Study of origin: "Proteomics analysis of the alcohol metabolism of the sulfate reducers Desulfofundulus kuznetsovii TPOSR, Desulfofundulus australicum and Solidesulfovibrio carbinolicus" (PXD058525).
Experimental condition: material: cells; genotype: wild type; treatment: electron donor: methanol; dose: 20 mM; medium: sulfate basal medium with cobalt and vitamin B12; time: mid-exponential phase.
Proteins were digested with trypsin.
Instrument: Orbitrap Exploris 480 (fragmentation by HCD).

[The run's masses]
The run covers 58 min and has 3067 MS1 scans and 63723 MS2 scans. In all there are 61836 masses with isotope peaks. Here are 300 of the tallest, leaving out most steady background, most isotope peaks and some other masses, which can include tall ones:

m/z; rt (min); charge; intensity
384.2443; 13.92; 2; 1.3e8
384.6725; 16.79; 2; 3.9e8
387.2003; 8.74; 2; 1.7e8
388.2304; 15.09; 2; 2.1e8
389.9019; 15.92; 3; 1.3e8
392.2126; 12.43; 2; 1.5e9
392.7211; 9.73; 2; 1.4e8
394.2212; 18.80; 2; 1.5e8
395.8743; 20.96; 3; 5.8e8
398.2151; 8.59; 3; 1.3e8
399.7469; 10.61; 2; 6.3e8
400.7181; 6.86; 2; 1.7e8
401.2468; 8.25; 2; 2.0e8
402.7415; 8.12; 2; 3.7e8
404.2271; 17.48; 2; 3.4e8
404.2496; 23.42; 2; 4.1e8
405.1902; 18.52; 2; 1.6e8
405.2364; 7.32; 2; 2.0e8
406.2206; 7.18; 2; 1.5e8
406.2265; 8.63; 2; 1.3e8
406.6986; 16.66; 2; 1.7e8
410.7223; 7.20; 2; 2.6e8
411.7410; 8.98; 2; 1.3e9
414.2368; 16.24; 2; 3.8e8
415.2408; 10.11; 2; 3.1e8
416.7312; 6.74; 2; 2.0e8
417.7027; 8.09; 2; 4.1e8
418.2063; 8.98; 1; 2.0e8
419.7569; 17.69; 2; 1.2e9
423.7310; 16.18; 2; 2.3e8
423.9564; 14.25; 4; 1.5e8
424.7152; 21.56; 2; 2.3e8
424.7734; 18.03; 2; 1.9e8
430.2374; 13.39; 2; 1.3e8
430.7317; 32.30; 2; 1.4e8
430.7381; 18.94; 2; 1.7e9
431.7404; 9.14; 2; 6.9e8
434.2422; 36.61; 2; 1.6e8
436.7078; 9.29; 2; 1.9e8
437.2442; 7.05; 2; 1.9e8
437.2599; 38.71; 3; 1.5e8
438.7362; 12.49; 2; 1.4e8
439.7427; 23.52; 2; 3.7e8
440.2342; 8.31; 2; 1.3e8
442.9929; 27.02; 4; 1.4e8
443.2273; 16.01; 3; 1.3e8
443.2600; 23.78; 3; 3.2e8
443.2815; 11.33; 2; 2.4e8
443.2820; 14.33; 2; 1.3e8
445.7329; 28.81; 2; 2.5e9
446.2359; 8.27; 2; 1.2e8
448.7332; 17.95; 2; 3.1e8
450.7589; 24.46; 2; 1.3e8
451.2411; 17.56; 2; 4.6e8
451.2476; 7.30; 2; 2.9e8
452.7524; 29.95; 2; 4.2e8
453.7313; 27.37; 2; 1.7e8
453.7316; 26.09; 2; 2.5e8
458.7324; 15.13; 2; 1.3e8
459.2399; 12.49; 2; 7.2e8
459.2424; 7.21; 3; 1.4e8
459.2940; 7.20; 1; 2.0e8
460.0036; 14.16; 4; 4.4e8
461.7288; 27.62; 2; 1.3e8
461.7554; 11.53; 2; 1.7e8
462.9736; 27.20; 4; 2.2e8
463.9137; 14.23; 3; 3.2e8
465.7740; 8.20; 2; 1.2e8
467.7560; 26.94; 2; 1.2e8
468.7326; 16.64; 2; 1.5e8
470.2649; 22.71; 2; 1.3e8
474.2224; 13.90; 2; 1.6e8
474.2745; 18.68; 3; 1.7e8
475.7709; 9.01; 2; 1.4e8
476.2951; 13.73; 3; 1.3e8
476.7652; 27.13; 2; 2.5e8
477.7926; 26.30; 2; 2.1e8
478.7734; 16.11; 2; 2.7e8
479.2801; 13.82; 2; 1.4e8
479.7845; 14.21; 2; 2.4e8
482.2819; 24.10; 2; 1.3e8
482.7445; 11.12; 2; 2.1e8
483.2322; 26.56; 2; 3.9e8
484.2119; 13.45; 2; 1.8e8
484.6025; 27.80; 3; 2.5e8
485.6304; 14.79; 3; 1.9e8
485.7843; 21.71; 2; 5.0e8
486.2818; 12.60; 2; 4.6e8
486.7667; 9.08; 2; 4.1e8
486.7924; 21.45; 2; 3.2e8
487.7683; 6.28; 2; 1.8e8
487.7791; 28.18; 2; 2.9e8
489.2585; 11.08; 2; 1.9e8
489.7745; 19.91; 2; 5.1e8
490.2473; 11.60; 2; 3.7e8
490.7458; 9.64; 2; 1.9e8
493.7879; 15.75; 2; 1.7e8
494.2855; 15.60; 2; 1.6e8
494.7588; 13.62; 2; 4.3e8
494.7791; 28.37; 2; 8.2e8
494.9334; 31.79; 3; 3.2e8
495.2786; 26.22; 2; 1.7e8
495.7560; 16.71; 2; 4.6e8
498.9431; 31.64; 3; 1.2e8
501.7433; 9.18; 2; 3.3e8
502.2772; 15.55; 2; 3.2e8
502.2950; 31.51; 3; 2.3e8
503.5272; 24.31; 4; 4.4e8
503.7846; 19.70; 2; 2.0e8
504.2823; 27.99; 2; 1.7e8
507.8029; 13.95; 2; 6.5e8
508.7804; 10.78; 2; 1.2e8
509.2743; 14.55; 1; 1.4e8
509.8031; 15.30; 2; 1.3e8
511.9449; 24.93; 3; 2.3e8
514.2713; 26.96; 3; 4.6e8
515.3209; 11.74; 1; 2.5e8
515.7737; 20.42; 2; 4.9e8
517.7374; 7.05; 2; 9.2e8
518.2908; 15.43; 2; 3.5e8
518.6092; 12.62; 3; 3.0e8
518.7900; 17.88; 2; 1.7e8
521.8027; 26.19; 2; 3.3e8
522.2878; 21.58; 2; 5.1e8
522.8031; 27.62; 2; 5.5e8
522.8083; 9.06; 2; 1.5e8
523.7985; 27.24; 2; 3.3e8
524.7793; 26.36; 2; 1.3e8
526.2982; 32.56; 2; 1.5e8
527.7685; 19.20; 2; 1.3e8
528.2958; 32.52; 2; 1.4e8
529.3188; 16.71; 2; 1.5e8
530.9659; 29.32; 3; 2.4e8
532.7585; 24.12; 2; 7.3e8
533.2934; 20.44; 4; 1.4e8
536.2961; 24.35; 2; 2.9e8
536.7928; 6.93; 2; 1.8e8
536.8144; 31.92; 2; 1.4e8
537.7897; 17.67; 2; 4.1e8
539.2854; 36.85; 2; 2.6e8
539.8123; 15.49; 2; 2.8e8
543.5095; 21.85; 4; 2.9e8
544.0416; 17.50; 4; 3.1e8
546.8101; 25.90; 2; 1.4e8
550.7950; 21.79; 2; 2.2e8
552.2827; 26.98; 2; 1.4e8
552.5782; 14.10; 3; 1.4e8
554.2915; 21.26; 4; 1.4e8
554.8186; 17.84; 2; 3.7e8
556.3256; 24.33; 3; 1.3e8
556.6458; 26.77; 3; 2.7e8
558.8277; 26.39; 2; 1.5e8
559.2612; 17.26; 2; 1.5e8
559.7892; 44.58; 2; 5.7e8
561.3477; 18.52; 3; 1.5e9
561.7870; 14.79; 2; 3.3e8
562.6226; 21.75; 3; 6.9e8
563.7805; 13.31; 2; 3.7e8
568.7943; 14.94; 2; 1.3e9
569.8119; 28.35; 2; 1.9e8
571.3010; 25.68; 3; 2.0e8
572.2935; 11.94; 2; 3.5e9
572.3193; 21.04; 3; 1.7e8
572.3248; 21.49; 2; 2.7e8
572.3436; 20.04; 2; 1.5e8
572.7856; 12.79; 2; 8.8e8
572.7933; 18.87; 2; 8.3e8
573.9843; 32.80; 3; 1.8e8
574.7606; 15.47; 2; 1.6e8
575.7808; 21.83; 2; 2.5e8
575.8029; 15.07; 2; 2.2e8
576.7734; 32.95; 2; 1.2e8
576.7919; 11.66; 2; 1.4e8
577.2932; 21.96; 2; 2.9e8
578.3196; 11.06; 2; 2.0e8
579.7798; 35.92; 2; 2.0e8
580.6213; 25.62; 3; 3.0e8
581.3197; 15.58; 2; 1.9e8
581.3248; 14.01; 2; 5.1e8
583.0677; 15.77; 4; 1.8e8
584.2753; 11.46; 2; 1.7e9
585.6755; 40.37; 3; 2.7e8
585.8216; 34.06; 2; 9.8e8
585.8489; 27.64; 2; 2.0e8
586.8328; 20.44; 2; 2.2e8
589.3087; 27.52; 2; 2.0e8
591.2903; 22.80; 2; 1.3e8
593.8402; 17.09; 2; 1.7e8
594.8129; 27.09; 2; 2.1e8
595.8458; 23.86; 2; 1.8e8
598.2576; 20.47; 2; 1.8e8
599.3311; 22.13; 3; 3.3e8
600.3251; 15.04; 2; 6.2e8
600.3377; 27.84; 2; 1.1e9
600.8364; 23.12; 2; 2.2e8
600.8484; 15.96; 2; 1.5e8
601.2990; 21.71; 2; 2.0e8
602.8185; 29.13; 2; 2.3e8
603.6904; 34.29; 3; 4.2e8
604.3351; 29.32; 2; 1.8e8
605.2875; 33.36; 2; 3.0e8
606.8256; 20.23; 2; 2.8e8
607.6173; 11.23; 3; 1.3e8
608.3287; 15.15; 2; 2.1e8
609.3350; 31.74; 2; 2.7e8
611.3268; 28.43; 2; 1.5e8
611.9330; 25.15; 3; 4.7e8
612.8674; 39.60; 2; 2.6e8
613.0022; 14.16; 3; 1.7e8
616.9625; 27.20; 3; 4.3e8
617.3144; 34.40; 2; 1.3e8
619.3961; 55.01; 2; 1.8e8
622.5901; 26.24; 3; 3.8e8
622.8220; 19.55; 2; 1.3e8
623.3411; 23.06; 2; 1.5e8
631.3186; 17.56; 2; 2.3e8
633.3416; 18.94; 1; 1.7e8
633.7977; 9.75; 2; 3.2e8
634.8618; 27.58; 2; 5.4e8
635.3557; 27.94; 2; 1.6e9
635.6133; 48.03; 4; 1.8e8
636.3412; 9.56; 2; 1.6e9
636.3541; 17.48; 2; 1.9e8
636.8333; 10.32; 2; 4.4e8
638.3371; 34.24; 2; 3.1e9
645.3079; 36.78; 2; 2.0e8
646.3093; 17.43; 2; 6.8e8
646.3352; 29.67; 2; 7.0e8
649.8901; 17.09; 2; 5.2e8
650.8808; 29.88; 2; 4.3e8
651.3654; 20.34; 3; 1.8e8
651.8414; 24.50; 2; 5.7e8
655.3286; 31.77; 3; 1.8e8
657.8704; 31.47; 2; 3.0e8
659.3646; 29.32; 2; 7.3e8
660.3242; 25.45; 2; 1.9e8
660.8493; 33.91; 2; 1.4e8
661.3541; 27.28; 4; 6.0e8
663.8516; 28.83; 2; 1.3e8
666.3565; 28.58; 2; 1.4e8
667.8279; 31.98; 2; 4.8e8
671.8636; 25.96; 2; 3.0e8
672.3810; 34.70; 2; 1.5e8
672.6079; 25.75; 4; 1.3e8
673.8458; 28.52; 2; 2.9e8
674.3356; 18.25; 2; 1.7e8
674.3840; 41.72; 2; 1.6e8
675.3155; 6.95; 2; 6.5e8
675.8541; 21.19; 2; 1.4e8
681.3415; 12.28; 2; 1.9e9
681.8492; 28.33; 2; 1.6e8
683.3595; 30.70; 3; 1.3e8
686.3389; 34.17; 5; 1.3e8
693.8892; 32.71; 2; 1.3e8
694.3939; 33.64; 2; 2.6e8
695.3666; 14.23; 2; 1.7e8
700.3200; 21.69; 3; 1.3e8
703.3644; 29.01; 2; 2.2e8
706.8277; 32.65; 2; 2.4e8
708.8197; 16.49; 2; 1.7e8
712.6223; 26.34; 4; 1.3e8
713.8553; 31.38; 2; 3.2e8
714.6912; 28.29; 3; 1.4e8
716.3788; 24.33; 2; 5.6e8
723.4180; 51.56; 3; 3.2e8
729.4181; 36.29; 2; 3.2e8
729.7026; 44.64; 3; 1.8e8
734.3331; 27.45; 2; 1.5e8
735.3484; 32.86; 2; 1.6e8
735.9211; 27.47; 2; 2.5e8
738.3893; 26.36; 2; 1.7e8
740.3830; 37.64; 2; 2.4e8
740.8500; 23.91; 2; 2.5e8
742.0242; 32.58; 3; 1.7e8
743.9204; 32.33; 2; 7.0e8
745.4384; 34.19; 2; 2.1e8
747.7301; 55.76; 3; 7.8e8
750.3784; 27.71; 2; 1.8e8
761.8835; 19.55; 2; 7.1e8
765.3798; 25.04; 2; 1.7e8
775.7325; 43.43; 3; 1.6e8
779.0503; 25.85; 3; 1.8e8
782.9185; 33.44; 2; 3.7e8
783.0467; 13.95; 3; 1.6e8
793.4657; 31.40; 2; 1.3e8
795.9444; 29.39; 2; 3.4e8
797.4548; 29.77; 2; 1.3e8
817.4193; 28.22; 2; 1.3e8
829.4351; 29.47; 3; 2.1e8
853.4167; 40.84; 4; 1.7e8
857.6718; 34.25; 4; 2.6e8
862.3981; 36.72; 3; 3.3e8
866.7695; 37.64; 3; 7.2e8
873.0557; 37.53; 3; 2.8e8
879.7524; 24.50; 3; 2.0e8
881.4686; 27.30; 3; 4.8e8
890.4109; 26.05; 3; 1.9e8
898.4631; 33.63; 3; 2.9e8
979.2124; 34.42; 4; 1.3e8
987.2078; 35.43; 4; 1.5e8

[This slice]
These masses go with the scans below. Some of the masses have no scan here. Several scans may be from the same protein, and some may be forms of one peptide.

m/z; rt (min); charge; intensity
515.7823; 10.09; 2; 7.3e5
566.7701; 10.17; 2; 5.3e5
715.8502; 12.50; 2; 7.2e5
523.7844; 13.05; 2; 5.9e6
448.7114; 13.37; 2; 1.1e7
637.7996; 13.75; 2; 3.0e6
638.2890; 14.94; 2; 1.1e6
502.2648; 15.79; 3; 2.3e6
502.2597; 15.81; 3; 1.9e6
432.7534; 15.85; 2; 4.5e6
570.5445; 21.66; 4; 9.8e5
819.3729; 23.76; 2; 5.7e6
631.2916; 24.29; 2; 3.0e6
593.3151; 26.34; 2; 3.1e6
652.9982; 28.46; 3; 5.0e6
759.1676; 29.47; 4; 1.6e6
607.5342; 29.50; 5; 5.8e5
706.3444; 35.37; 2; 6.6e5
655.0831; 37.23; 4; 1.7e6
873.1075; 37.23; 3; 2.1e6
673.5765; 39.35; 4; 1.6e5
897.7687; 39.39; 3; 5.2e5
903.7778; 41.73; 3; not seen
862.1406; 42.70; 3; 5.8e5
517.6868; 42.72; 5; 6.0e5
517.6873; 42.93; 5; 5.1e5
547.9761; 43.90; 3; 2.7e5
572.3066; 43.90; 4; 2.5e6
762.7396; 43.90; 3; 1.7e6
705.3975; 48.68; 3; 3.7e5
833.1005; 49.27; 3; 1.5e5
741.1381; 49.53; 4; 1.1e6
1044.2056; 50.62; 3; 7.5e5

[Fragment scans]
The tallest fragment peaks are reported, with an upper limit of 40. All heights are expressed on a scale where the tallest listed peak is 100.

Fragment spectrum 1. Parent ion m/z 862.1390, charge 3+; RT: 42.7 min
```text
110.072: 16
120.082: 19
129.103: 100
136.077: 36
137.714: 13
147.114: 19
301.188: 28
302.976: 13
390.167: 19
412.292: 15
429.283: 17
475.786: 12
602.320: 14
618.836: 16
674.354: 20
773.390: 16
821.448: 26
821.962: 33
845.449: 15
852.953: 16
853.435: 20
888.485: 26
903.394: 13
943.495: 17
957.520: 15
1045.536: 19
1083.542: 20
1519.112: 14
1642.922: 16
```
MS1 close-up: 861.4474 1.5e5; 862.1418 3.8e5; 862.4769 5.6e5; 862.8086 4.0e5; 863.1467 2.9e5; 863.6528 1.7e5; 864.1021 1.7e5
Fragment ions:
imm. H	110.072
imm. F	120.082
y1-18	129.103
imm. Y	136.077
y1	147.114
y3	301.188
internal-PYE	390.167
b4	412.292
y4	429.283
internal-PYEIV	602.320
b9	943.495
Call: GLKIEMDGVPYEIVDFLHVKPGK, toss-up, 60%; none of these, toss-up, 40%
Source protein: Elongation factor P (efp, A0A4V0YQX5, Solidesulfovibrio carbinolicus), if the peptide is right

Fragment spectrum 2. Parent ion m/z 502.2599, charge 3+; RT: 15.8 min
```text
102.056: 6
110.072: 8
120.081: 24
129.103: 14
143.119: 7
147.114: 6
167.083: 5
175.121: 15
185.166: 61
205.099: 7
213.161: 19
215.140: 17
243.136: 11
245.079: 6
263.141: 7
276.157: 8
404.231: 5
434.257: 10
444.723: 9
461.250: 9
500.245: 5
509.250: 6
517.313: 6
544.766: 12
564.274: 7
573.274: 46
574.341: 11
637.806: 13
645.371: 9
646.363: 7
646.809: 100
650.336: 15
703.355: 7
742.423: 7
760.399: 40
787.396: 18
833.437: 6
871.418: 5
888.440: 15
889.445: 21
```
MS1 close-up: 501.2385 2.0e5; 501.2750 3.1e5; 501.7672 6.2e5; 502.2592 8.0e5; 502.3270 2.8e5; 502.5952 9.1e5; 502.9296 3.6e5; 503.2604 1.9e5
Fragment ions:
imm. E	102.056
imm. H	110.072
imm. F	120.081
y1	175.121
a2	185.166
internal-FG	205.099
b2	213.161
y3	434.257
y7(2+)	444.723
y8-18(2+)	500.245
y8(2+)	509.250
y9(2+)	544.766
y10-18(2+)	564.274
y10(2+)	573.274
y11-18(2+)	637.806
y11(2+)	646.809
y5	650.336
y12(2+)	703.355
y6	787.396
y7-17	871.418
y7	888.440
Call: VIFGAETHTDKMR, near certain, 99%
Source protein: Phenylacetate-coenzyme A ligase (C3Y92_17860, A0A4P6HP09, Solidesulfovibrio carbinolicus)

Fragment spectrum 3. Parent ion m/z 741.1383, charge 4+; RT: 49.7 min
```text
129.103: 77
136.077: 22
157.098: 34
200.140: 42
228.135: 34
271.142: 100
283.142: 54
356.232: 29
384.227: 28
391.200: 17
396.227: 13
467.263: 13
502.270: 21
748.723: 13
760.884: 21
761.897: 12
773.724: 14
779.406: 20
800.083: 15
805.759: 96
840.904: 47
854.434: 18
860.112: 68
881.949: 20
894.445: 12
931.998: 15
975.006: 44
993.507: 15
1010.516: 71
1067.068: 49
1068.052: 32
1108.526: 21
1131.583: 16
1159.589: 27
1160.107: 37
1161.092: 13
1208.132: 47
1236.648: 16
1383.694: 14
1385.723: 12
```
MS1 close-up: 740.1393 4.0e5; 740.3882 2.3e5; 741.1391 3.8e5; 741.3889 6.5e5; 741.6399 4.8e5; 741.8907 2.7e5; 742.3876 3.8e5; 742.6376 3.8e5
Fragment ions:
a2	129.103
imm. Y	136.077
b2	157.098
internal-NI-28	200.140
internal-NI	228.135
b3	271.142
internal-PGQ	283.142
a4	356.232
b4	384.227
internal-NIY	391.200
internal-PGQI	396.227
internal-PGQIA	467.263
y12(2+)	760.884
y6	779.406
y21(3+)	805.759
b16-18(2+)	854.434
y22(3+)	860.112
y14(2+)	881.949
y7	894.445
y16(2+)	975.006
y8	993.507
y17(2+)	1010.516
y18(2+)	1067.068
y9	1108.526
y20(2+)	1159.589
y21(2+)	1208.132
y10	1236.648
y11	1383.694
b25-17(2+)	1385.723
Call: GVNIYPGQIASVLEHFKDVDSEFQIR, near certain, 99%
Source protein: Phenylacetate-coenzyme A ligase (C3Y92_17860, A0A4P6HP09, Solidesulfovibrio carbinolicus)

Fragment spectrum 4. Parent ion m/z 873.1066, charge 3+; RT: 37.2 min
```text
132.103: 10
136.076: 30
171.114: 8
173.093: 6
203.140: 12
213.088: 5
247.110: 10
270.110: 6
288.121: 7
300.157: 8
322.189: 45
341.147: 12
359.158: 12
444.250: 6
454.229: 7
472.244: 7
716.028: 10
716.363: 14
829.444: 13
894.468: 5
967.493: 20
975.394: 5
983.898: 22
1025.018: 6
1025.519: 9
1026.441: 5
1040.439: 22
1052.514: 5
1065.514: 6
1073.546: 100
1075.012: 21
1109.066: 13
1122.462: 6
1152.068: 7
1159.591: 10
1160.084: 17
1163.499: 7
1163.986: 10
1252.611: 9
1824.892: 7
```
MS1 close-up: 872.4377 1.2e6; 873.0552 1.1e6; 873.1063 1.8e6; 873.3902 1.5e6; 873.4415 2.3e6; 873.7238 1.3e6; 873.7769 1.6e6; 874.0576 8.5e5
Fragment ions:
b2	171.114
internal-TA	173.093
internal-PD	213.088
internal-GET-18	270.110
internal-GET	288.121
b3	300.157
y2	322.189
internal-GETA	359.158
a5	444.250
b5-18	454.229
b5	472.244
y14(2+)	829.444
y16(2+)	967.493
y17(2+)	1025.018
y17(2+)+i	1025.519
y18(2+)	1073.546
y19(2+)	1109.066
y20(2+)	1159.591
y20(2+)+i	1160.084
y22(2+)	1252.611
Call: IGETAPDFEAETTHGILRLEDFR, very likely, 90%
Source protein: Peroxiredoxin (C3Y92_04570, A0A4P6HJC4, Solidesulfovibrio carbinolicus)

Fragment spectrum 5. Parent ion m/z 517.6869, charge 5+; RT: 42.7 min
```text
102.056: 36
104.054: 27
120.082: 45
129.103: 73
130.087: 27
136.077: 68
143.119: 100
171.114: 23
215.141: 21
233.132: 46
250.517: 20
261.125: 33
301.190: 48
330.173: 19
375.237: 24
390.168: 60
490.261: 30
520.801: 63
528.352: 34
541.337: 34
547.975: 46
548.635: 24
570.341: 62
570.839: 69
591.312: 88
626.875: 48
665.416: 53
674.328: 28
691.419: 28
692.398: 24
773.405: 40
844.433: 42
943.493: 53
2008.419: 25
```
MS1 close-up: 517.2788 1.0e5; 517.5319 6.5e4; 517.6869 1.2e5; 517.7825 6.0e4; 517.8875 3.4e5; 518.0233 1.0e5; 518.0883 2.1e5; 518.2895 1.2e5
Fragment ions:
imm. E	102.056
imm. M	104.054
imm. F	120.082
y1-18	129.103
y1-17	130.087
imm. Y	136.077
a2	143.119
b2	171.114
y4(2+)	215.141
internal-PY-28	233.132
internal-PY	261.125
y3	301.190
internal-PYE	390.168
y9(2+)	520.801
y5	528.352
b5	541.337
y14(3+)	547.975
y10(2+)	570.341
y10(2+)+i	570.839
y11(2+)	626.875
y6	665.416
b8	844.433
b9	943.493
Call: GLKIEMDGVPYEIVDFLHVKPGK, near certain, 99%
Source protein: Elongation factor P (efp, A0A4V0YQX5, Solidesulfovibrio carbinolicus)

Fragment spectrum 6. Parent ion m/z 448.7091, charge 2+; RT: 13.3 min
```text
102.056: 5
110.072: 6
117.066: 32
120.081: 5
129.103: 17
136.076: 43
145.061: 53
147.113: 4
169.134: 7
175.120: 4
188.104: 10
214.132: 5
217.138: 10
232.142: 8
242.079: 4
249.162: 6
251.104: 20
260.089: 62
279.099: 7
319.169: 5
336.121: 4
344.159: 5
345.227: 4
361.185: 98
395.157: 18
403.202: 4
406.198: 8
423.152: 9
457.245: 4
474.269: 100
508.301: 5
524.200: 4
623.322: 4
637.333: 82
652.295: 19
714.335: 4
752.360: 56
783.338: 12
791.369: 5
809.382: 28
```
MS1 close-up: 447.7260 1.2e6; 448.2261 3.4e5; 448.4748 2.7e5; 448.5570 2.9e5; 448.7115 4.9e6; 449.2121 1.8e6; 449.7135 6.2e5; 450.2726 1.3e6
Fragment ions:
imm. E	102.056
a2	117.066
imm. Y	136.076
b2	145.061
internal-GR	214.132
b3-18	242.079
internal-DY-28	251.104
b3	260.089
internal-DY	279.099
y5(2+)	319.169
internal-GDY	336.121
y3-17	344.159
y3	361.185
a4	395.157
b4	423.152
y4-17	457.245
y4	474.269
y5	637.333
y6	752.360
y7-18	791.369
y7	809.382
Call: SGDYIGRE, very likely, 90%
Source protein: Elongation factor P (efp, A0A4V0YQX5, Solidesulfovibrio carbinolicus)

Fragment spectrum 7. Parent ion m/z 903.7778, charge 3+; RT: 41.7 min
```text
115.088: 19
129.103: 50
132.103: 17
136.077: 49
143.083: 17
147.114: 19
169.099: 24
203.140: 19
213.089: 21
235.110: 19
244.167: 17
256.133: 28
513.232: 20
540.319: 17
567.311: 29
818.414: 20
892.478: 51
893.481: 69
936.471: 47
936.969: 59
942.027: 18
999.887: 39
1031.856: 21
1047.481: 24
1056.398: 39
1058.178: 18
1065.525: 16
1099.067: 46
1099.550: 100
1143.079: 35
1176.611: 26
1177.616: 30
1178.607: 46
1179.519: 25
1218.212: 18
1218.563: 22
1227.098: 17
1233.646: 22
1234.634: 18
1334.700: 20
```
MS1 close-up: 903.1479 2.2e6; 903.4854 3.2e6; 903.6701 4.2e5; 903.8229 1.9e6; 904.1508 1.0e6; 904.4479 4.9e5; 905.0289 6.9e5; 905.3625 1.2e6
Fragment ions: nothing assigned
Call: unassigned

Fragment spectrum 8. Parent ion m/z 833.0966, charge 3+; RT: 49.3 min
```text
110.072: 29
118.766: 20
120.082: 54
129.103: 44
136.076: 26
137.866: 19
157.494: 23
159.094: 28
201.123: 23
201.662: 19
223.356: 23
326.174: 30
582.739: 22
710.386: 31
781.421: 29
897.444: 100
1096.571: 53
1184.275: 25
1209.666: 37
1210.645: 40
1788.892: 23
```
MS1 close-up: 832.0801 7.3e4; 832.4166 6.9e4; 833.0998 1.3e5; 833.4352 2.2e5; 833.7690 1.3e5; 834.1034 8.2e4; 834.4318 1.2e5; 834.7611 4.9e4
Fragment ions:
imm. F	120.082
y1-18	129.103
imm. Y	136.076
imm. W	159.094
internal-SL	201.123
b6-17(2+)	326.174
y5	710.386
y6	781.421
b8	897.444
y9	1096.571
y10	1209.666
Call: ALEKEPDNPFFLDSLAWTLYK, very likely, 90%
Source protein: Pilus assembly protein PilF (C3Y92_10110, A0A4P6HQ97, Solidesulfovibrio carbinolicus)

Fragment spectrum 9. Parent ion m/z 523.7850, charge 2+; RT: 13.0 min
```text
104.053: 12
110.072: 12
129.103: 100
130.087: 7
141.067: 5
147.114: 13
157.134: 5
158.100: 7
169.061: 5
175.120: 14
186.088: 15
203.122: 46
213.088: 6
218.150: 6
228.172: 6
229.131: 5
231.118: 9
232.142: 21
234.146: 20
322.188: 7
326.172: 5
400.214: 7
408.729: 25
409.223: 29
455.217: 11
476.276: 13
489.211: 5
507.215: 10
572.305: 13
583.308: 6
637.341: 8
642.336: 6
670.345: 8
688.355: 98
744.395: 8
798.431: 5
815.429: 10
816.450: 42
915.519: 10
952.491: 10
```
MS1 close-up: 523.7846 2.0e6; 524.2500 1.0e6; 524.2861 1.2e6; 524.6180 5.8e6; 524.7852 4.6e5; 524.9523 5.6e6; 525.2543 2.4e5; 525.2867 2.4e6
Fragment ions:
imm. M	104.053
y1-18	129.103
y1-17	130.087
y1	147.114
a2	203.122
internal-PD	213.088
internal-VK	228.172
b2	231.118
y2	234.146
internal-PDL	326.172
y7-17(2+)	400.214
y7(2+)	408.729
internal-PDLE	455.217
y4	476.276
y6-18	670.345
y6	688.355
y7	816.450
y8	915.519
Call: MVKPDLESK, near certain, 99%
Source protein: Elongation factor P (efp, A0A4V0YQX5, Solidesulfovibrio carbinolicus)
Probably co-isolated: ANIAHLHATAPDAAAK, charge 3, m/z 524.62; its peaks: b2 186.088, y2 218.150, y6 572.305, y8 744.395, y9 815.429, y10 952.491

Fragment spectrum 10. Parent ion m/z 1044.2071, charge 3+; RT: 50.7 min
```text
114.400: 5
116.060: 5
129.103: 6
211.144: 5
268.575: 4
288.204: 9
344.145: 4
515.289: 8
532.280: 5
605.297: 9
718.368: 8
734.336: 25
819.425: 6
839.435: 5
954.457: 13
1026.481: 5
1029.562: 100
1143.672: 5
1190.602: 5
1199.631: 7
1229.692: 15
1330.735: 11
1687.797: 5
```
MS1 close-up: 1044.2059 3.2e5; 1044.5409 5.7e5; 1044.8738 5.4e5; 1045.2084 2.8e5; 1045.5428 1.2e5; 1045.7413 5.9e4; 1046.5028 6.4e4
Fragment ions:
internal-LP	211.144
y2	288.204
internal-LDD	344.145
y9(2+)	515.289
y4	532.280
b6	605.297
y6	718.368
b7	734.336
y7	819.425
y9	1029.562
y22-17(2+)	1190.602
y11	1229.692
y12	1330.735
b16	1687.797
Call: LAEAGYEPGQNLTLDDLTSLPLTSVEDLR, very likely, 90%
Source protein: Phenylacetate-coenzyme A ligase (C3Y92_17860, A0A4P6HP09, Solidesulfovibrio carbinolicus)

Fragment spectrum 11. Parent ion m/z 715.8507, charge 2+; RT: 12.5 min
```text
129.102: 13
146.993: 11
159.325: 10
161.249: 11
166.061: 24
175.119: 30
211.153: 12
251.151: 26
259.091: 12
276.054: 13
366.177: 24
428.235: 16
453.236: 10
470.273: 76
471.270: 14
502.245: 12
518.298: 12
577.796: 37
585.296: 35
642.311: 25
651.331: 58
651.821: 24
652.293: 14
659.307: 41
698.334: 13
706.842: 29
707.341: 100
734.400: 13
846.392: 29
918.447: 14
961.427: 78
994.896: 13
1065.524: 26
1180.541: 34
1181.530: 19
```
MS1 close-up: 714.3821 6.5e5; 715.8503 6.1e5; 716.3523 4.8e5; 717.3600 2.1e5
Fragment ions:
y2-18	259.091
b4	470.273
b10(2+)	577.796
b5	585.296
b11(2+)	642.311
precursor-18(2+)	706.842
precursor-17(2+)	707.341
y7	846.392
y8	961.427
Call: RVVDDRNGIEEE, very likely, 90%
Source protein: Phenylacetate-coenzyme A ligase (C3Y92_17860, A0A4P6HP09, Solidesulfovibrio carbinolicus)

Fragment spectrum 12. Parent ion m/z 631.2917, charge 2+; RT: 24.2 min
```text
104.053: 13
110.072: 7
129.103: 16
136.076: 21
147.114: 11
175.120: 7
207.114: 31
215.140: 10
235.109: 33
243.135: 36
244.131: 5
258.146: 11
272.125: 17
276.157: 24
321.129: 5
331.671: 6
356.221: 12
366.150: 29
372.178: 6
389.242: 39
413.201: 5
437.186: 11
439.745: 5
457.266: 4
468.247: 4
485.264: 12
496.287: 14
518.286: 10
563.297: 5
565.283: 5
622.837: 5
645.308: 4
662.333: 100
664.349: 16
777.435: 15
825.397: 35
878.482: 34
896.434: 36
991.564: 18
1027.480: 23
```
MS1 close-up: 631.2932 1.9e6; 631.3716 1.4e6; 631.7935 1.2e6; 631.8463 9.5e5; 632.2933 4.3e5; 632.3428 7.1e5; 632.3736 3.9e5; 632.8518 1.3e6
Fragment ions:
imm. M	104.053
imm. Y	136.076
y1	175.120
a2	207.114
b2	235.109
y6(2+)	331.671
b3	366.150
y7(2+)	413.201
b4	437.186
y5	565.283
y6-17	645.308
y6	662.333
y7	825.397
y8	896.434
y9	1027.480
Call: AYMAYPMTTGR, near certain, 99%
Source protein: Peroxiredoxin (C3Y92_04570, A0A4P6HJC4, Solidesulfovibrio carbinolicus)

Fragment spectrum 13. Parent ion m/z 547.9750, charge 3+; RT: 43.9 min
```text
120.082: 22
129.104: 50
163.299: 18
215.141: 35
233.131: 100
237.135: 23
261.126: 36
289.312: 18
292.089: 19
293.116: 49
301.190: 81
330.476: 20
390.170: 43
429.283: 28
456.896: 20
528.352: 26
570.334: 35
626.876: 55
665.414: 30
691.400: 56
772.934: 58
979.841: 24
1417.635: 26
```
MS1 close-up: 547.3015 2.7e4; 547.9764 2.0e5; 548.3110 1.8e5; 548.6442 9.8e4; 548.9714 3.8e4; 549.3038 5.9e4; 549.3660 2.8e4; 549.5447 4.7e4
Compared with scan 5, the neutral mass is about 942.49 Da lighter. Shared peaks include scan 5's y3, y4(2+), y5, y6, y10(2+) and y11(2+).
Fragment ions:
imm. F	120.082
y1-18	129.104
y4(2+)	215.141
a2	233.131
internal-HV	237.135
b2	261.126
internal-YE	293.116
y3	301.190
b3	390.170
y4	429.283
y5	528.352
y10(2+)	570.334
y11(2+)	626.876
y6	665.414
y12(2+)	691.400
y13(2+)	772.934
Call: PYEIVDFLHVKPGK, near certain, 99%
Source protein: Elongation factor P (efp, A0A4V0YQX5, Solidesulfovibrio carbinolicus)

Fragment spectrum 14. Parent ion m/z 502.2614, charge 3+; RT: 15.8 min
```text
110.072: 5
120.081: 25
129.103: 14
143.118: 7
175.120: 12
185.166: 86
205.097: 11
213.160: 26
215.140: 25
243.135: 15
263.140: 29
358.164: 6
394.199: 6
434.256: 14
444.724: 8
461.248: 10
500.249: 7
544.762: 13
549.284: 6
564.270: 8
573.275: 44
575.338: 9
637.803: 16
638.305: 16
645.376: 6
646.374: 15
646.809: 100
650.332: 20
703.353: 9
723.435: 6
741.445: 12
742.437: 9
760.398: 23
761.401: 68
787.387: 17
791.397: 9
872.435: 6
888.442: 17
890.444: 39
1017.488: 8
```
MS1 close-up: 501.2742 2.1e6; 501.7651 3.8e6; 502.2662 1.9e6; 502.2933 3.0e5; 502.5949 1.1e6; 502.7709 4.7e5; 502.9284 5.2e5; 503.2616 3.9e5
The same precursor as scan 2 and at about the same time. The peaks in common include that scan's y5, y6, y7, y7(2+), y9(2+), y10(2+), y11(2+) and y12(2+).
Fragment ions:
imm. H	110.072
imm. F	120.081
y1	175.120
a2	185.166
internal-FG	205.097
b2	213.160
y6(2+)	394.199
y3	434.256
y7(2+)	444.724
y9(2+)	544.762
y4	549.284
y10-18(2+)	564.270
y10(2+)	573.275
y11-18(2+)	637.803
y11-18(2+)+i	638.305
y11(2+)	646.809
y5	650.332
y12(2+)	703.353
y6	787.387
y7	888.442
y8	1017.488
Call: VIFGAETHTDKMR, near certain, 99%
Source protein: Phenylacetate-coenzyme A ligase (C3Y92_17860, A0A4P6HP09, Solidesulfovibrio carbinolicus)

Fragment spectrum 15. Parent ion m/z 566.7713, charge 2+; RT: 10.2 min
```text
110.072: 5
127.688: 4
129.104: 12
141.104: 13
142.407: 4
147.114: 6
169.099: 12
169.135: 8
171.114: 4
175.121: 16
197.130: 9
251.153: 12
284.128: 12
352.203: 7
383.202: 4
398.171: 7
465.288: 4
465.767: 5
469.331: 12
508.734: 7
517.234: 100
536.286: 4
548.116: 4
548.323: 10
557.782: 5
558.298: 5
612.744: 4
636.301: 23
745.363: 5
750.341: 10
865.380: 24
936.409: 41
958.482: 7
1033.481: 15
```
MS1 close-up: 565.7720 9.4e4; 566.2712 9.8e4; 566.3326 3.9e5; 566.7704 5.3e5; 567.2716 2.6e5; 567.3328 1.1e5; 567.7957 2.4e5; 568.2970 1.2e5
Fragment ions:
y1-18	129.104
internal-PA-28	141.104
y1	147.114
internal-PA	169.099
a2	169.135
b2	197.130
internal-PADN	398.171
y9(2+)	517.234
y5	636.301
y6	750.341
y7	865.380
y8	936.409
Call: VPADNPNYDK, near certain, 99%
Source protein: Pilus assembly protein PilF (C3Y92_10110, A0A4P6HQ97, Solidesulfovibrio carbinolicus)

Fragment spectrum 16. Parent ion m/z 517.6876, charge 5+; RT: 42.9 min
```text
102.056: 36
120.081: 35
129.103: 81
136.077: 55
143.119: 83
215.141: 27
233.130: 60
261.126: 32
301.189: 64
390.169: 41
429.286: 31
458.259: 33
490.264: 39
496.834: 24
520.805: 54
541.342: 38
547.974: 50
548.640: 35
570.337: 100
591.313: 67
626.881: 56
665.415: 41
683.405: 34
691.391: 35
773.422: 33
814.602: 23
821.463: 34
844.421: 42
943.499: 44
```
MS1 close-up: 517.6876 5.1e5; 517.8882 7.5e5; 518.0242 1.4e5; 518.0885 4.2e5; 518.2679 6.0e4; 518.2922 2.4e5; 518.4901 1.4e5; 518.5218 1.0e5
The same precursor as scan 5 and at about the same time. Shared peaks include scan 5's b9, y3, y4(2+), y6, y9(2+), y10(2+), y11(2+) and y14(3+).
Fragment ions:
imm. E	102.056
imm. F	120.081
y1-18	129.103
imm. Y	136.077
a2	143.119
y4(2+)	215.141
internal-PY-28	233.130
internal-PY	261.126
y3	301.189
internal-PYE	390.169
y4	429.286
y9(2+)	520.805
b5	541.342
y14(3+)	547.974
y10(2+)	570.337
y11(2+)	626.881
y6	665.415
y12(2+)	691.391
y14(2+)	821.463
b8	844.421
b9	943.499
Call: GLKIEMDGVPYEIVDFLHVKPGK, very likely, 90%
Source protein: Elongation factor P (efp, A0A4V0YQX5, Solidesulfovibrio carbinolicus)

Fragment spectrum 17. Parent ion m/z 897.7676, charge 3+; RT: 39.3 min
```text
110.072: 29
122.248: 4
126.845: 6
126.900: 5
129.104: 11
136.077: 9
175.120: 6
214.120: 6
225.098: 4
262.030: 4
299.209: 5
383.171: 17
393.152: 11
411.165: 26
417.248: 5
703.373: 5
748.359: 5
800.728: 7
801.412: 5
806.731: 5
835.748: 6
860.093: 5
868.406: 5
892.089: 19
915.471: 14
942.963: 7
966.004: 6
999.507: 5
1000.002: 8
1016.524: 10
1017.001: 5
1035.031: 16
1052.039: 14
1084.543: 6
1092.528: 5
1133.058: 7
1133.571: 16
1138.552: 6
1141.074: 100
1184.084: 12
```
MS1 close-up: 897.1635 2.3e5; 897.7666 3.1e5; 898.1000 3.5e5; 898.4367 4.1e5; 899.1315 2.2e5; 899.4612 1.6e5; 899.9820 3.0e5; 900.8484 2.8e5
Fragment ions:
imm. H	110.072
imm. Y	136.077
y1	175.120
internal-SH	225.098
a4	383.171
b4-18	393.152
b4	411.165
y3	417.248
y21(3+)	806.731
y22(3+)	835.748
precursor-17(3+)	892.089
y16(2+)	942.963
y17(2+)	999.507
y17(2+)+i	1000.002
y18(2+)	1035.031
y19(2+)	1092.528
y20(2+)	1141.074
Call: DASHPDALNYLGYSLAEEGRDLER, very likely, 90%
Source protein: Pilus assembly protein PilF (C3Y92_10110, A0A4P6HQ97, Solidesulfovibrio carbinolicus)

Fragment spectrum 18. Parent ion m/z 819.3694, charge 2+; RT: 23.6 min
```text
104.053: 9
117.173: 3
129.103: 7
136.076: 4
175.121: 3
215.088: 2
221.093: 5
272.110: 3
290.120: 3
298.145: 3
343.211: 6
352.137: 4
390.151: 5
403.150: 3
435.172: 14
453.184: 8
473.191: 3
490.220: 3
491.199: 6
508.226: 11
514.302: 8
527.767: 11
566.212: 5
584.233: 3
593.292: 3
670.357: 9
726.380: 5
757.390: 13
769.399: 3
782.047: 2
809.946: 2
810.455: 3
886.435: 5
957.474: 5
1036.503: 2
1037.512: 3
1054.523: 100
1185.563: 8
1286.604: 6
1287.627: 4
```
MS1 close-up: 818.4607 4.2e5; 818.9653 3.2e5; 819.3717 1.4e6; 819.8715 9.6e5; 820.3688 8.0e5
Fragment ions:
imm. M	104.053
imm. Y	136.076
y1	175.121
b2	221.093
internal-GMT-18	272.110
internal-GMT	290.120
internal-PAE	298.145
y3	343.211
b3	352.137
b4-18	435.172
b4	453.184
y10(2+)	527.767
b5-18	566.212
b5	584.233
y11(2+)	593.292
y6	670.357
y7	757.390
y8	886.435
y9	957.474
y10-18	1036.503
y10-17	1037.512
y10	1054.523
y11	1185.563
y12	1286.604
Call: YGMTMPAESPTEPAR, near certain, 99%
Source protein: Peroxiredoxin (C3Y92_04570, A0A4P6HJC4, Solidesulfovibrio carbinolicus)

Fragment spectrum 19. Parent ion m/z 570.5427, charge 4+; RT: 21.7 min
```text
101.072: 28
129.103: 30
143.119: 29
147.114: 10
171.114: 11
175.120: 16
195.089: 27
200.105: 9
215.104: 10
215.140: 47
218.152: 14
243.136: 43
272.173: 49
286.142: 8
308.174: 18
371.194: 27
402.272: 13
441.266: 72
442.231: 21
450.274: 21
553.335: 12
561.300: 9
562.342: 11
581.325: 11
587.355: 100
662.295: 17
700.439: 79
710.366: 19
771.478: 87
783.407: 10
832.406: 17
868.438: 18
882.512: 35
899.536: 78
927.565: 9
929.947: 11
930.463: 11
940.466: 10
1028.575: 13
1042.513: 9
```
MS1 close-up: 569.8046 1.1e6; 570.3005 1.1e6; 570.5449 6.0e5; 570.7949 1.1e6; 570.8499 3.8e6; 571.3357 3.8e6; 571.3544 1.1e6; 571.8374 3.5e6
Fragment ions: nothing assigned
Call: none found

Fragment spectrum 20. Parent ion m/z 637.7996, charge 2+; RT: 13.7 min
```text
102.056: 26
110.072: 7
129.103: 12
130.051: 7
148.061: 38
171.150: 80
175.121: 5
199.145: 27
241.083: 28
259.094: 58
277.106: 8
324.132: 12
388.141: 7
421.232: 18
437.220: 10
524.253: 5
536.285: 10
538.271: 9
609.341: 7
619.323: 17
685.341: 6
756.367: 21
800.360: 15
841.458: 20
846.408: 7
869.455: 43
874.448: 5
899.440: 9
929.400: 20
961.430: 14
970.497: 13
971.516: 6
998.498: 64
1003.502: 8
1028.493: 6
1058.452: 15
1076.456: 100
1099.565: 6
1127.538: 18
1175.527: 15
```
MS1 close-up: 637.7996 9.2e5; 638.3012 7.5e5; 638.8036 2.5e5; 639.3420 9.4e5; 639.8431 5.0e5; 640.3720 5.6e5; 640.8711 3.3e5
Fragment ions:
imm. E	102.056
y1-18	130.051
y1	148.061
a2	171.150
b2	199.145
y2-18	259.094
y2	277.106
y3-18	388.141
b7	756.367
a8	841.458
y7	846.408
b8	869.455
y8	961.430
a9	970.497
b9	998.498
y9-18	1058.452
y9	1076.456
b10	1127.538
y10	1175.527
Call: VVDDRNGIEEE, near certain, 99%
Source protein: Phenylacetate-coenzyme A ligase (C3Y92_17860, A0A4P6HP09, Solidesulfovibrio carbinolicus)

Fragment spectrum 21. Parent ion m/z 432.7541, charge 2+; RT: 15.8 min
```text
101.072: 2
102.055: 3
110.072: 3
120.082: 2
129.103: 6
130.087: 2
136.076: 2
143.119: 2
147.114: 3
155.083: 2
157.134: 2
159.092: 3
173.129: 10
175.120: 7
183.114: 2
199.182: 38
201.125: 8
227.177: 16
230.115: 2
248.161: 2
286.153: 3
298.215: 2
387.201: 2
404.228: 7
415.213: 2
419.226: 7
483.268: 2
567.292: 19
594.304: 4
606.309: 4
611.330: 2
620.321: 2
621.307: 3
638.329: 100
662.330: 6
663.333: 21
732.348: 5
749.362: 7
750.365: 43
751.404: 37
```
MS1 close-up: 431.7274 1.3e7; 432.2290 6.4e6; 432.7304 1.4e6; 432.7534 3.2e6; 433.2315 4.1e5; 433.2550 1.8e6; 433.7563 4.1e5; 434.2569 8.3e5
Fragment ions:
imm. Q	101.072
imm. Y	136.076
y1	175.120
a2	199.182
b2	227.177
internal-TQ	230.115
y2-17	286.153
b3	298.215
y3-17	387.201
y3	404.228
y4	567.292
y5-18	620.321
y5-17	621.307
y5	638.329
Call: ILAYTQR, near certain, 99%
Source protein: Phenylacetate-coenzyme A ligase (C3Y92_17860, A0A4P6HP09, Solidesulfovibrio carbinolicus)

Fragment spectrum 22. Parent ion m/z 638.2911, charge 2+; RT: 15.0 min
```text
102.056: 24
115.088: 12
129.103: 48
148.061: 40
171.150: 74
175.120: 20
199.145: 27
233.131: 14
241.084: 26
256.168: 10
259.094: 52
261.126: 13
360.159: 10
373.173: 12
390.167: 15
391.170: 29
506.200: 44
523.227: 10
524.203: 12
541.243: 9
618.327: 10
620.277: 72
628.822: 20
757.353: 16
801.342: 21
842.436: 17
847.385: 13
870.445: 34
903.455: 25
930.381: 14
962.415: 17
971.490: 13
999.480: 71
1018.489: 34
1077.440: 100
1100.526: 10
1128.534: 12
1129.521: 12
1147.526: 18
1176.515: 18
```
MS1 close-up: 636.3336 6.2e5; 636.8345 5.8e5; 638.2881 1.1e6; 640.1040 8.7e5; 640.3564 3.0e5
Relative to scan 20, the neutral mass is about 0.98 Da heavier. The peaks in common include that scan's b2 and y1. Shifted by that mass: scan 20's b7 to 757.353, b8 to 870.445, b9 to 999.480, b10 to 1128.534, y7 to 847.385.
Fragment ions:
imm. E	102.056
y1	148.061
a2	171.150
b2	199.145
y2-18	259.094
b7	757.353
y7	847.385
b8	870.445
y8	962.415
a9	971.490
b9	999.480
y9	1077.440
a10	1100.526
b10	1128.534
y10	1176.515
Call: VVDDRN(+0.98)GIEEE, very likely, 95%
Source protein: Phenylacetate-coenzyme A ligase (C3Y92_17860, A0A4P6HP09, Solidesulfovibrio carbinolicus)

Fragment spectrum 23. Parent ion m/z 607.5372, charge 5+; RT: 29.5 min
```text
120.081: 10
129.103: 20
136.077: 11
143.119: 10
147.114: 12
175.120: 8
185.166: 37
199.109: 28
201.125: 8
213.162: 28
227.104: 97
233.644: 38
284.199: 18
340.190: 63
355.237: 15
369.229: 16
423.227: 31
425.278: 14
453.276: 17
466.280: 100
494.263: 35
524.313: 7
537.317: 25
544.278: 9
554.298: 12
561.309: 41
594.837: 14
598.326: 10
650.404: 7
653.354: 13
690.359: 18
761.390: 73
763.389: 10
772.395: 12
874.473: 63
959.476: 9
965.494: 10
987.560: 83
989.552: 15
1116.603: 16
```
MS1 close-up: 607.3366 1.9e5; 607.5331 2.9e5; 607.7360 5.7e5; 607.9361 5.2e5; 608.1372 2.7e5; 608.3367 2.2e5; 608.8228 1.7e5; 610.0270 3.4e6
Fragment ions:
y1	175.120
a2	185.166
b2	213.162
y4(2+)	233.644
b3	284.199
b4	355.237
y3	369.229
y4	466.280
y5	537.317
y6	650.404
Call: LVAALQATDAHGVATPAGWKPGDGVLAPPPR, very likely, 90%
Source protein: Peroxiredoxin (C3Y92_04570, A0A4P6HJC4, Solidesulfovibrio carbinolicus)

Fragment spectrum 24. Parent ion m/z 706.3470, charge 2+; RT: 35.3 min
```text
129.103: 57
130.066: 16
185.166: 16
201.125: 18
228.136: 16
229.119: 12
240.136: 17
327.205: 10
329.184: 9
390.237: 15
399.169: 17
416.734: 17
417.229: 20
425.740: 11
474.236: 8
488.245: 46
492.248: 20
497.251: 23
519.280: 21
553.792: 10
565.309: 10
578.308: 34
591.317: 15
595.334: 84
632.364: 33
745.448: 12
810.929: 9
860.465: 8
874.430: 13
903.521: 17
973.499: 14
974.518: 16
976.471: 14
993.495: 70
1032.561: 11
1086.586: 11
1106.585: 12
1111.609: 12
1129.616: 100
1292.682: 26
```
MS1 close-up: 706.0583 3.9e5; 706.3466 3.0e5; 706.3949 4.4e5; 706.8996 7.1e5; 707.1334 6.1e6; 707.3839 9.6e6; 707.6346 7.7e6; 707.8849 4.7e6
Fragment ions:
y1-18	129.103
b2-18	240.136
Call: KEGYDVIEASDGK at M+1, long shot, 25%; DIDTWKEMFAR, long shot, 10%; none of these, likely, 65%
Another sequence also explains some of the peaks.
Probably co-isolated: QVRPNPWDIVAEKYPEGTILEGSVK, charge 4, m/z 707.13; its peaks: b2 228.136, y4 390.237, y5 519.280, b5 595.334, y6 632.364, y7 745.448, b8 993.495, y10 1032.561, y11 1129.616, y12 1292.682

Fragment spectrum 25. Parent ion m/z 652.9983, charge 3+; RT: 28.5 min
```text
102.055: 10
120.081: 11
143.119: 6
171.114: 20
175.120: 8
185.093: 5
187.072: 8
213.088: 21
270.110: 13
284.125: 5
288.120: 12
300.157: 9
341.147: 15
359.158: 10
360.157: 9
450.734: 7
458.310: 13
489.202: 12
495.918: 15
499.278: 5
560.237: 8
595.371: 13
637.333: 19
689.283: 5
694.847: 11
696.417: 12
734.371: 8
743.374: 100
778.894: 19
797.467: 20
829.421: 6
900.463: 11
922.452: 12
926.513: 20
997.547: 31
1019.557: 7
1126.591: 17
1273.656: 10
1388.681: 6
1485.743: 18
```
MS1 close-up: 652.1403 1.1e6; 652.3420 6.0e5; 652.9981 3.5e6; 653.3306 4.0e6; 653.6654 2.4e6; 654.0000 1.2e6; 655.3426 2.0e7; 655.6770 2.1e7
Against scan 4, this peptide measures about 660.32 Da lighter. Shared peaks include scan 4's b2 and b3. Moved by the same mass, divided by the ion's charge: that scan's y14(2+) to 499.278 (y9(2+) here), y16(2+) to 637.333 (y11(2+) here), y17(2+) to 694.847 (y12(2+) here), y18(2+) to 743.374 (y13(2+) here), y19(2+) to 778.894 (y14(2+) here).
Fragment ions:
imm. E	102.055
imm. F	120.081
a2	143.119
b2	171.114
y1	175.120
internal-PD-28	185.093
internal-GE	187.072
internal-PD	213.088
internal-GET-18	270.110
internal-APD	284.125
internal-GET	288.120
b3	300.157
internal-GETA	359.158
internal-PDF	360.157
y4	458.310
internal-PDFE	489.202
y9(2+)	499.278
internal-PDFEA	560.237
y5	595.371
y11(2+)	637.333
internal-PDFEAE	689.283
y12(2+)	694.847
y6	696.417
y13-18(2+)	734.371
y13(2+)	743.374
y14(2+)	778.894
y7	797.467
y15(2+)	829.421
y17(2+)	922.452
y8	926.513
y9	997.547
y10	1126.591
y11	1273.656
y12	1388.681
y13	1485.743
Call: IGETAPDFEAETTHGILR, near certain, 99%
Source protein: Peroxiredoxin (C3Y92_04570, A0A4P6HJC4, Solidesulfovibrio carbinolicus)

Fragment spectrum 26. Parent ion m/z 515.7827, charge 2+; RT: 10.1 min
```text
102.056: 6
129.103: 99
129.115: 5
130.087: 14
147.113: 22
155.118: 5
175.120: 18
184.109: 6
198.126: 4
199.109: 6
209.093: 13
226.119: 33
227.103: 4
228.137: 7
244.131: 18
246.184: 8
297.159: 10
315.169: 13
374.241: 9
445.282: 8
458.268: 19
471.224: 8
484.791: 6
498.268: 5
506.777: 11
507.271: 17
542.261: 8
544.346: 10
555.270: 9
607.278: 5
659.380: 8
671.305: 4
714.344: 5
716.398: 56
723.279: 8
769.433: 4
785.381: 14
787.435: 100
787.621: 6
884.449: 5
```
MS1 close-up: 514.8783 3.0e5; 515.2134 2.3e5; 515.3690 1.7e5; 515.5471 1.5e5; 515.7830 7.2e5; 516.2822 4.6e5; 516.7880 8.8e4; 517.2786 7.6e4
Fragment ions:
y1-18	129.103
y1-17	130.087
y1	147.113
b2-18	226.119
b2-17	227.103
internal-VAG	228.137
b2	244.131
y2	246.184
b3-18	297.159
b3	315.169
y4	374.241
y5	445.282
y10(2+)	458.268
precursor-18(2+)	506.777
precursor-17(2+)	507.271
y6	544.346
y7	659.380
b8	714.344
y8	716.398
y9-18	769.433
b9	785.381
y9	787.435
b10	884.449
Call: DKAGDVAGAVK, near certain, 99%
Source protein: Pilus assembly protein PilF (C3Y92_10110, A0A4P6HQ97, Solidesulfovibrio carbinolicus)

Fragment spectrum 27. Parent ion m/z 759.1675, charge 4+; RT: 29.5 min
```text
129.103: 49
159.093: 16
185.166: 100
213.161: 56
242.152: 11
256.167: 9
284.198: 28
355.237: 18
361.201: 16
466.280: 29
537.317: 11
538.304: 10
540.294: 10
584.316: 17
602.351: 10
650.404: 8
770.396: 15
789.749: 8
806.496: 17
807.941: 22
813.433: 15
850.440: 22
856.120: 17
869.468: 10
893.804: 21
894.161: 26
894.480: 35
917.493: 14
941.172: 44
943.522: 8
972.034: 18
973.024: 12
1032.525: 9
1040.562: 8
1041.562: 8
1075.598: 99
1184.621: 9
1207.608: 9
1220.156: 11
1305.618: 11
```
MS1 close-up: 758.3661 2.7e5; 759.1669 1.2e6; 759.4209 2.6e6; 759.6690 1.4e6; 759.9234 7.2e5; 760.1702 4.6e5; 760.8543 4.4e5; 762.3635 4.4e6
Same neutral mass as scan 23, in a different charge state and at about the same time. The peaks in common include that scan's b2, b3, b4, y4, y5 and y6.
Fragment ions:
imm. W	159.093
a2	185.166
b2	213.161
internal-LQ	242.152
internal-AAL	256.167
b3	284.198
b4	355.237
y4	466.280
y5	537.317
y11(2+)	538.304
internal-PAGWK	540.294
y12(2+)	602.351
y6	650.404
y24(3+)	789.749
y8	806.496
y16(2+)	807.941
y25(3+)	813.433
y26(3+)	856.120
y27(3+)	893.804
y28(3+)	917.493
y29(3+)	941.172
y19(2+)	943.522
y20(2+)	972.034
y21(2+)	1040.562
y11	1075.598
Call: LVAALQATDAHGVATPAGWKPGDGVLAPPPR, near certain, 99%
Source protein: Peroxiredoxin (C3Y92_04570, A0A4P6HJC4, Solidesulfovibrio carbinolicus)

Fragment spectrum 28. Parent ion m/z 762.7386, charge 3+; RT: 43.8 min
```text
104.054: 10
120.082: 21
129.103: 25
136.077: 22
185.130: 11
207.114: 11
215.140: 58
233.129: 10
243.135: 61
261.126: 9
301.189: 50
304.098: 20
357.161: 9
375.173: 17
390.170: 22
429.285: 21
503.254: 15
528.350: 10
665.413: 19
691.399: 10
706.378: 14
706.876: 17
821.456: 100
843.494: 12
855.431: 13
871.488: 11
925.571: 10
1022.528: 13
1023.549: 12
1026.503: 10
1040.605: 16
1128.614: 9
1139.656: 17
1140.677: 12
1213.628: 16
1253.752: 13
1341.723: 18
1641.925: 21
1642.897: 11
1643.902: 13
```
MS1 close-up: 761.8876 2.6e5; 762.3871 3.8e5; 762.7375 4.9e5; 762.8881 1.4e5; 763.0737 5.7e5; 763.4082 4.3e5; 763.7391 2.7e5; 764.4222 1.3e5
Relative to scan 5, this peptide measures about 298.20 Da lighter. The peaks in common include scan 5's y3, y5 and y6. Moved by the same mass: scan 5's b5 to 243.135 (b2 here).
Fragment ions:
imm. M	104.054
imm. F	120.082
y1-18	129.103
imm. Y	136.077
a2	215.140
internal-PY-28	233.129
b2	243.135
internal-PY	261.126
y3	301.189
internal-MDG	304.098
internal-PYE	390.170
y4	429.285
internal-PYEI	503.254
y5	528.350
y6	665.413
y12(2+)	691.399
y14(2+)	821.456
y8	925.571
y18(2+)	1022.528
y9-17	1023.549
y9	1040.605
y10	1139.656
y14	1641.925
Call: IEMDGVPYEIVDFLHVKPGK, near certain, 99%
Source protein: Elongation factor P (efp, A0A4V0YQX5, Solidesulfovibrio carbinolicus)

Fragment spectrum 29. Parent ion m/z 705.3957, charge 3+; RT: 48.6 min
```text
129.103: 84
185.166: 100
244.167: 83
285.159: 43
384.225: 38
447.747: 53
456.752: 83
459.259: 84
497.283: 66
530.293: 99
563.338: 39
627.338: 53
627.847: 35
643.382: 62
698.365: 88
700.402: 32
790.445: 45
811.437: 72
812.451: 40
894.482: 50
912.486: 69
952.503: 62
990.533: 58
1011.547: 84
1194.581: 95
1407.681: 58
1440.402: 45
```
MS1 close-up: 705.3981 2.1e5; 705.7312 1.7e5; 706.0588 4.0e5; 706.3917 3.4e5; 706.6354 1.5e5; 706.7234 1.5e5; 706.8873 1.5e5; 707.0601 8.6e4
Fragment ions:
y1-18	129.103
y2	244.167
b8-18(2+)	447.747
b8(2+)	456.752
y4	459.259
b9-18(2+)	497.283
y5	530.293
b11(2+)	627.338
y6	643.382
b6	698.365
y13-17(2+)	700.402
y7	790.445
b7	811.437
b8-18	894.482
b8	912.486
y9	990.533
b9	1011.547
Call: RLNDQAITVLEAFLASQPK, near certain, 99%
Source protein: Pilus assembly protein PilF (C3Y92_10110, A0A4P6HQ97, Solidesulfovibrio carbinolicus)

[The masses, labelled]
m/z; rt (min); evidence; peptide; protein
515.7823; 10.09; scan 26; DKAGDVAGAVK; Pilus assembly protein PilF (A0A4P6HQ97)
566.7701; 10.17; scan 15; VPADNPNYDK; Pilus assembly protein PilF (A0A4P6HQ97)
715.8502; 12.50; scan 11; RVVDDRNGIEEE; Phenylacetate-coenzyme A ligase (A0A4P6HP09)
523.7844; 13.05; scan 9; MVKPDLESK; efp
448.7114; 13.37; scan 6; SGDYIGRE; efp
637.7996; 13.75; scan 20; VVDDRNGIEEE; Phenylacetate-coenzyme A ligase (A0A4P6HP09)
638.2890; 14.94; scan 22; VVDDRN(+0.98)GIEEE; Phenylacetate-coenzyme A ligase (A0A4P6HP09)
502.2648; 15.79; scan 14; VIFGAETHTDKMR; Phenylacetate-coenzyme A ligase (A0A4P6HP09)
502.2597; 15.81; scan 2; VIFGAETHTDKMR; Phenylacetate-coenzyme A ligase (A0A4P6HP09)
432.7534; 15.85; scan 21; ILAYTQR; Phenylacetate-coenzyme A ligase (A0A4P6HP09)
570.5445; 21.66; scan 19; unassigned; -
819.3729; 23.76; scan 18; YGMTMPAESPTEPAR; Peroxiredoxin (A0A4P6HJC4)
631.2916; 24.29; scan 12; AYMAYPMTTGR; Peroxiredoxin (A0A4P6HJC4)
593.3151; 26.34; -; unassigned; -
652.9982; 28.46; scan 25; IGETAPDFEAETTHGILR; Peroxiredoxin (A0A4P6HJC4)
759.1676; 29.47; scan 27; LVAALQATDAHGVATPAGWKPGDGVLAPPPR; Peroxiredoxin (A0A4P6HJC4)
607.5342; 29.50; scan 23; LVAALQATDAHGVATPAGWKPGDGVLAPPPR; Peroxiredoxin (A0A4P6HJC4)
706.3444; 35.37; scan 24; KEGYDVIEASDGK at M+1 (only a guess); -
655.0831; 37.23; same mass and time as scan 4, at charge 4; IGETAPDFEAETTHGILRLEDFR; Peroxiredoxin (A0A4P6HJC4)
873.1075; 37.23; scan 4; IGETAPDFEAETTHGILRLEDFR; Peroxiredoxin (A0A4P6HJC4)
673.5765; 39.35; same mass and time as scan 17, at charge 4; DASHPDALNYLGYSLAEEGRDLER; Pilus assembly protein PilF (A0A4P6HQ97)
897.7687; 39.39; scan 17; DASHPDALNYLGYSLAEEGRDLER; Pilus assembly protein PilF (A0A4P6HQ97)
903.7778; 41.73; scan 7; unassigned; -
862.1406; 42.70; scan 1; GLKIEMDGVPYEIVDFLHVKPGK (uncertain); efp, if the peptide is right
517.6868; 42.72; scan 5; GLKIEMDGVPYEIVDFLHVKPGK; efp
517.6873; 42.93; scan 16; GLKIEMDGVPYEIVDFLHVKPGK; efp
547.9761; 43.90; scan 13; PYEIVDFLHVKPGK; efp
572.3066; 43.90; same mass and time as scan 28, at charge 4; IEMDGVPYEIVDFLHVKPGK; efp
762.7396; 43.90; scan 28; IEMDGVPYEIVDFLHVKPGK; efp
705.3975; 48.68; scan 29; RLNDQAITVLEAFLASQPK; Pilus assembly protein PilF (A0A4P6HQ97)
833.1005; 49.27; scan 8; ALEKEPDNPFFLDSLAWTLYK; Pilus assembly protein PilF (A0A4P6HQ97)
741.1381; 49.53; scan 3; GVNIYPGQIASVLEHFKDVDSEFQIR; Phenylacetate-coenzyme A ligase (A0A4P6HP09)
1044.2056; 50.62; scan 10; LAEAGYEPGQNLTLDDLTSLPLTSVEDLR; Phenylacetate-coenzyme A ligase (A0A4P6HP09)

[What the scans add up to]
- Scans 2, 3, 10, 11, 14, 20, 21 and 22: 6 peptides of Phenylacetate-coenzyme A ligase (C3Y92_17860, A0A4P6HP09, Solidesulfovibrio carbinolicus). These scans cover residues 41-69, 99-105, 206-218, 334-359 and 422-433 of its 433 residues.
- Scans 4, 12, 18, 23, 25 and 27: 5 peptides of Peroxiredoxin (C3Y92_04570, A0A4P6HJC4, Solidesulfovibrio carbinolicus). These scans cover residues 12-34, 114-128, 141-151 and 159-189 of its 216 residues.
- Scans 5, 6, 9, 13, 16 and 28: 5 peptides of Elongation factor P (efp, A0A4V0YQX5, Solidesulfovibrio carbinolicus). These scans cover residues 10-32, 60-68 and 178-185 of its 185 residues. Scan 1 may belong here too.
- Scans 8, 15, 17, 26 and 29: 5 peptides of Pilus assembly protein PilF (C3Y92_10110, A0A4P6HQ97, Solidesulfovibrio carbinolicus). These scans cover residues 132-150, 344-353, 397-407, 450-473 and 481-501 of its 567 residues.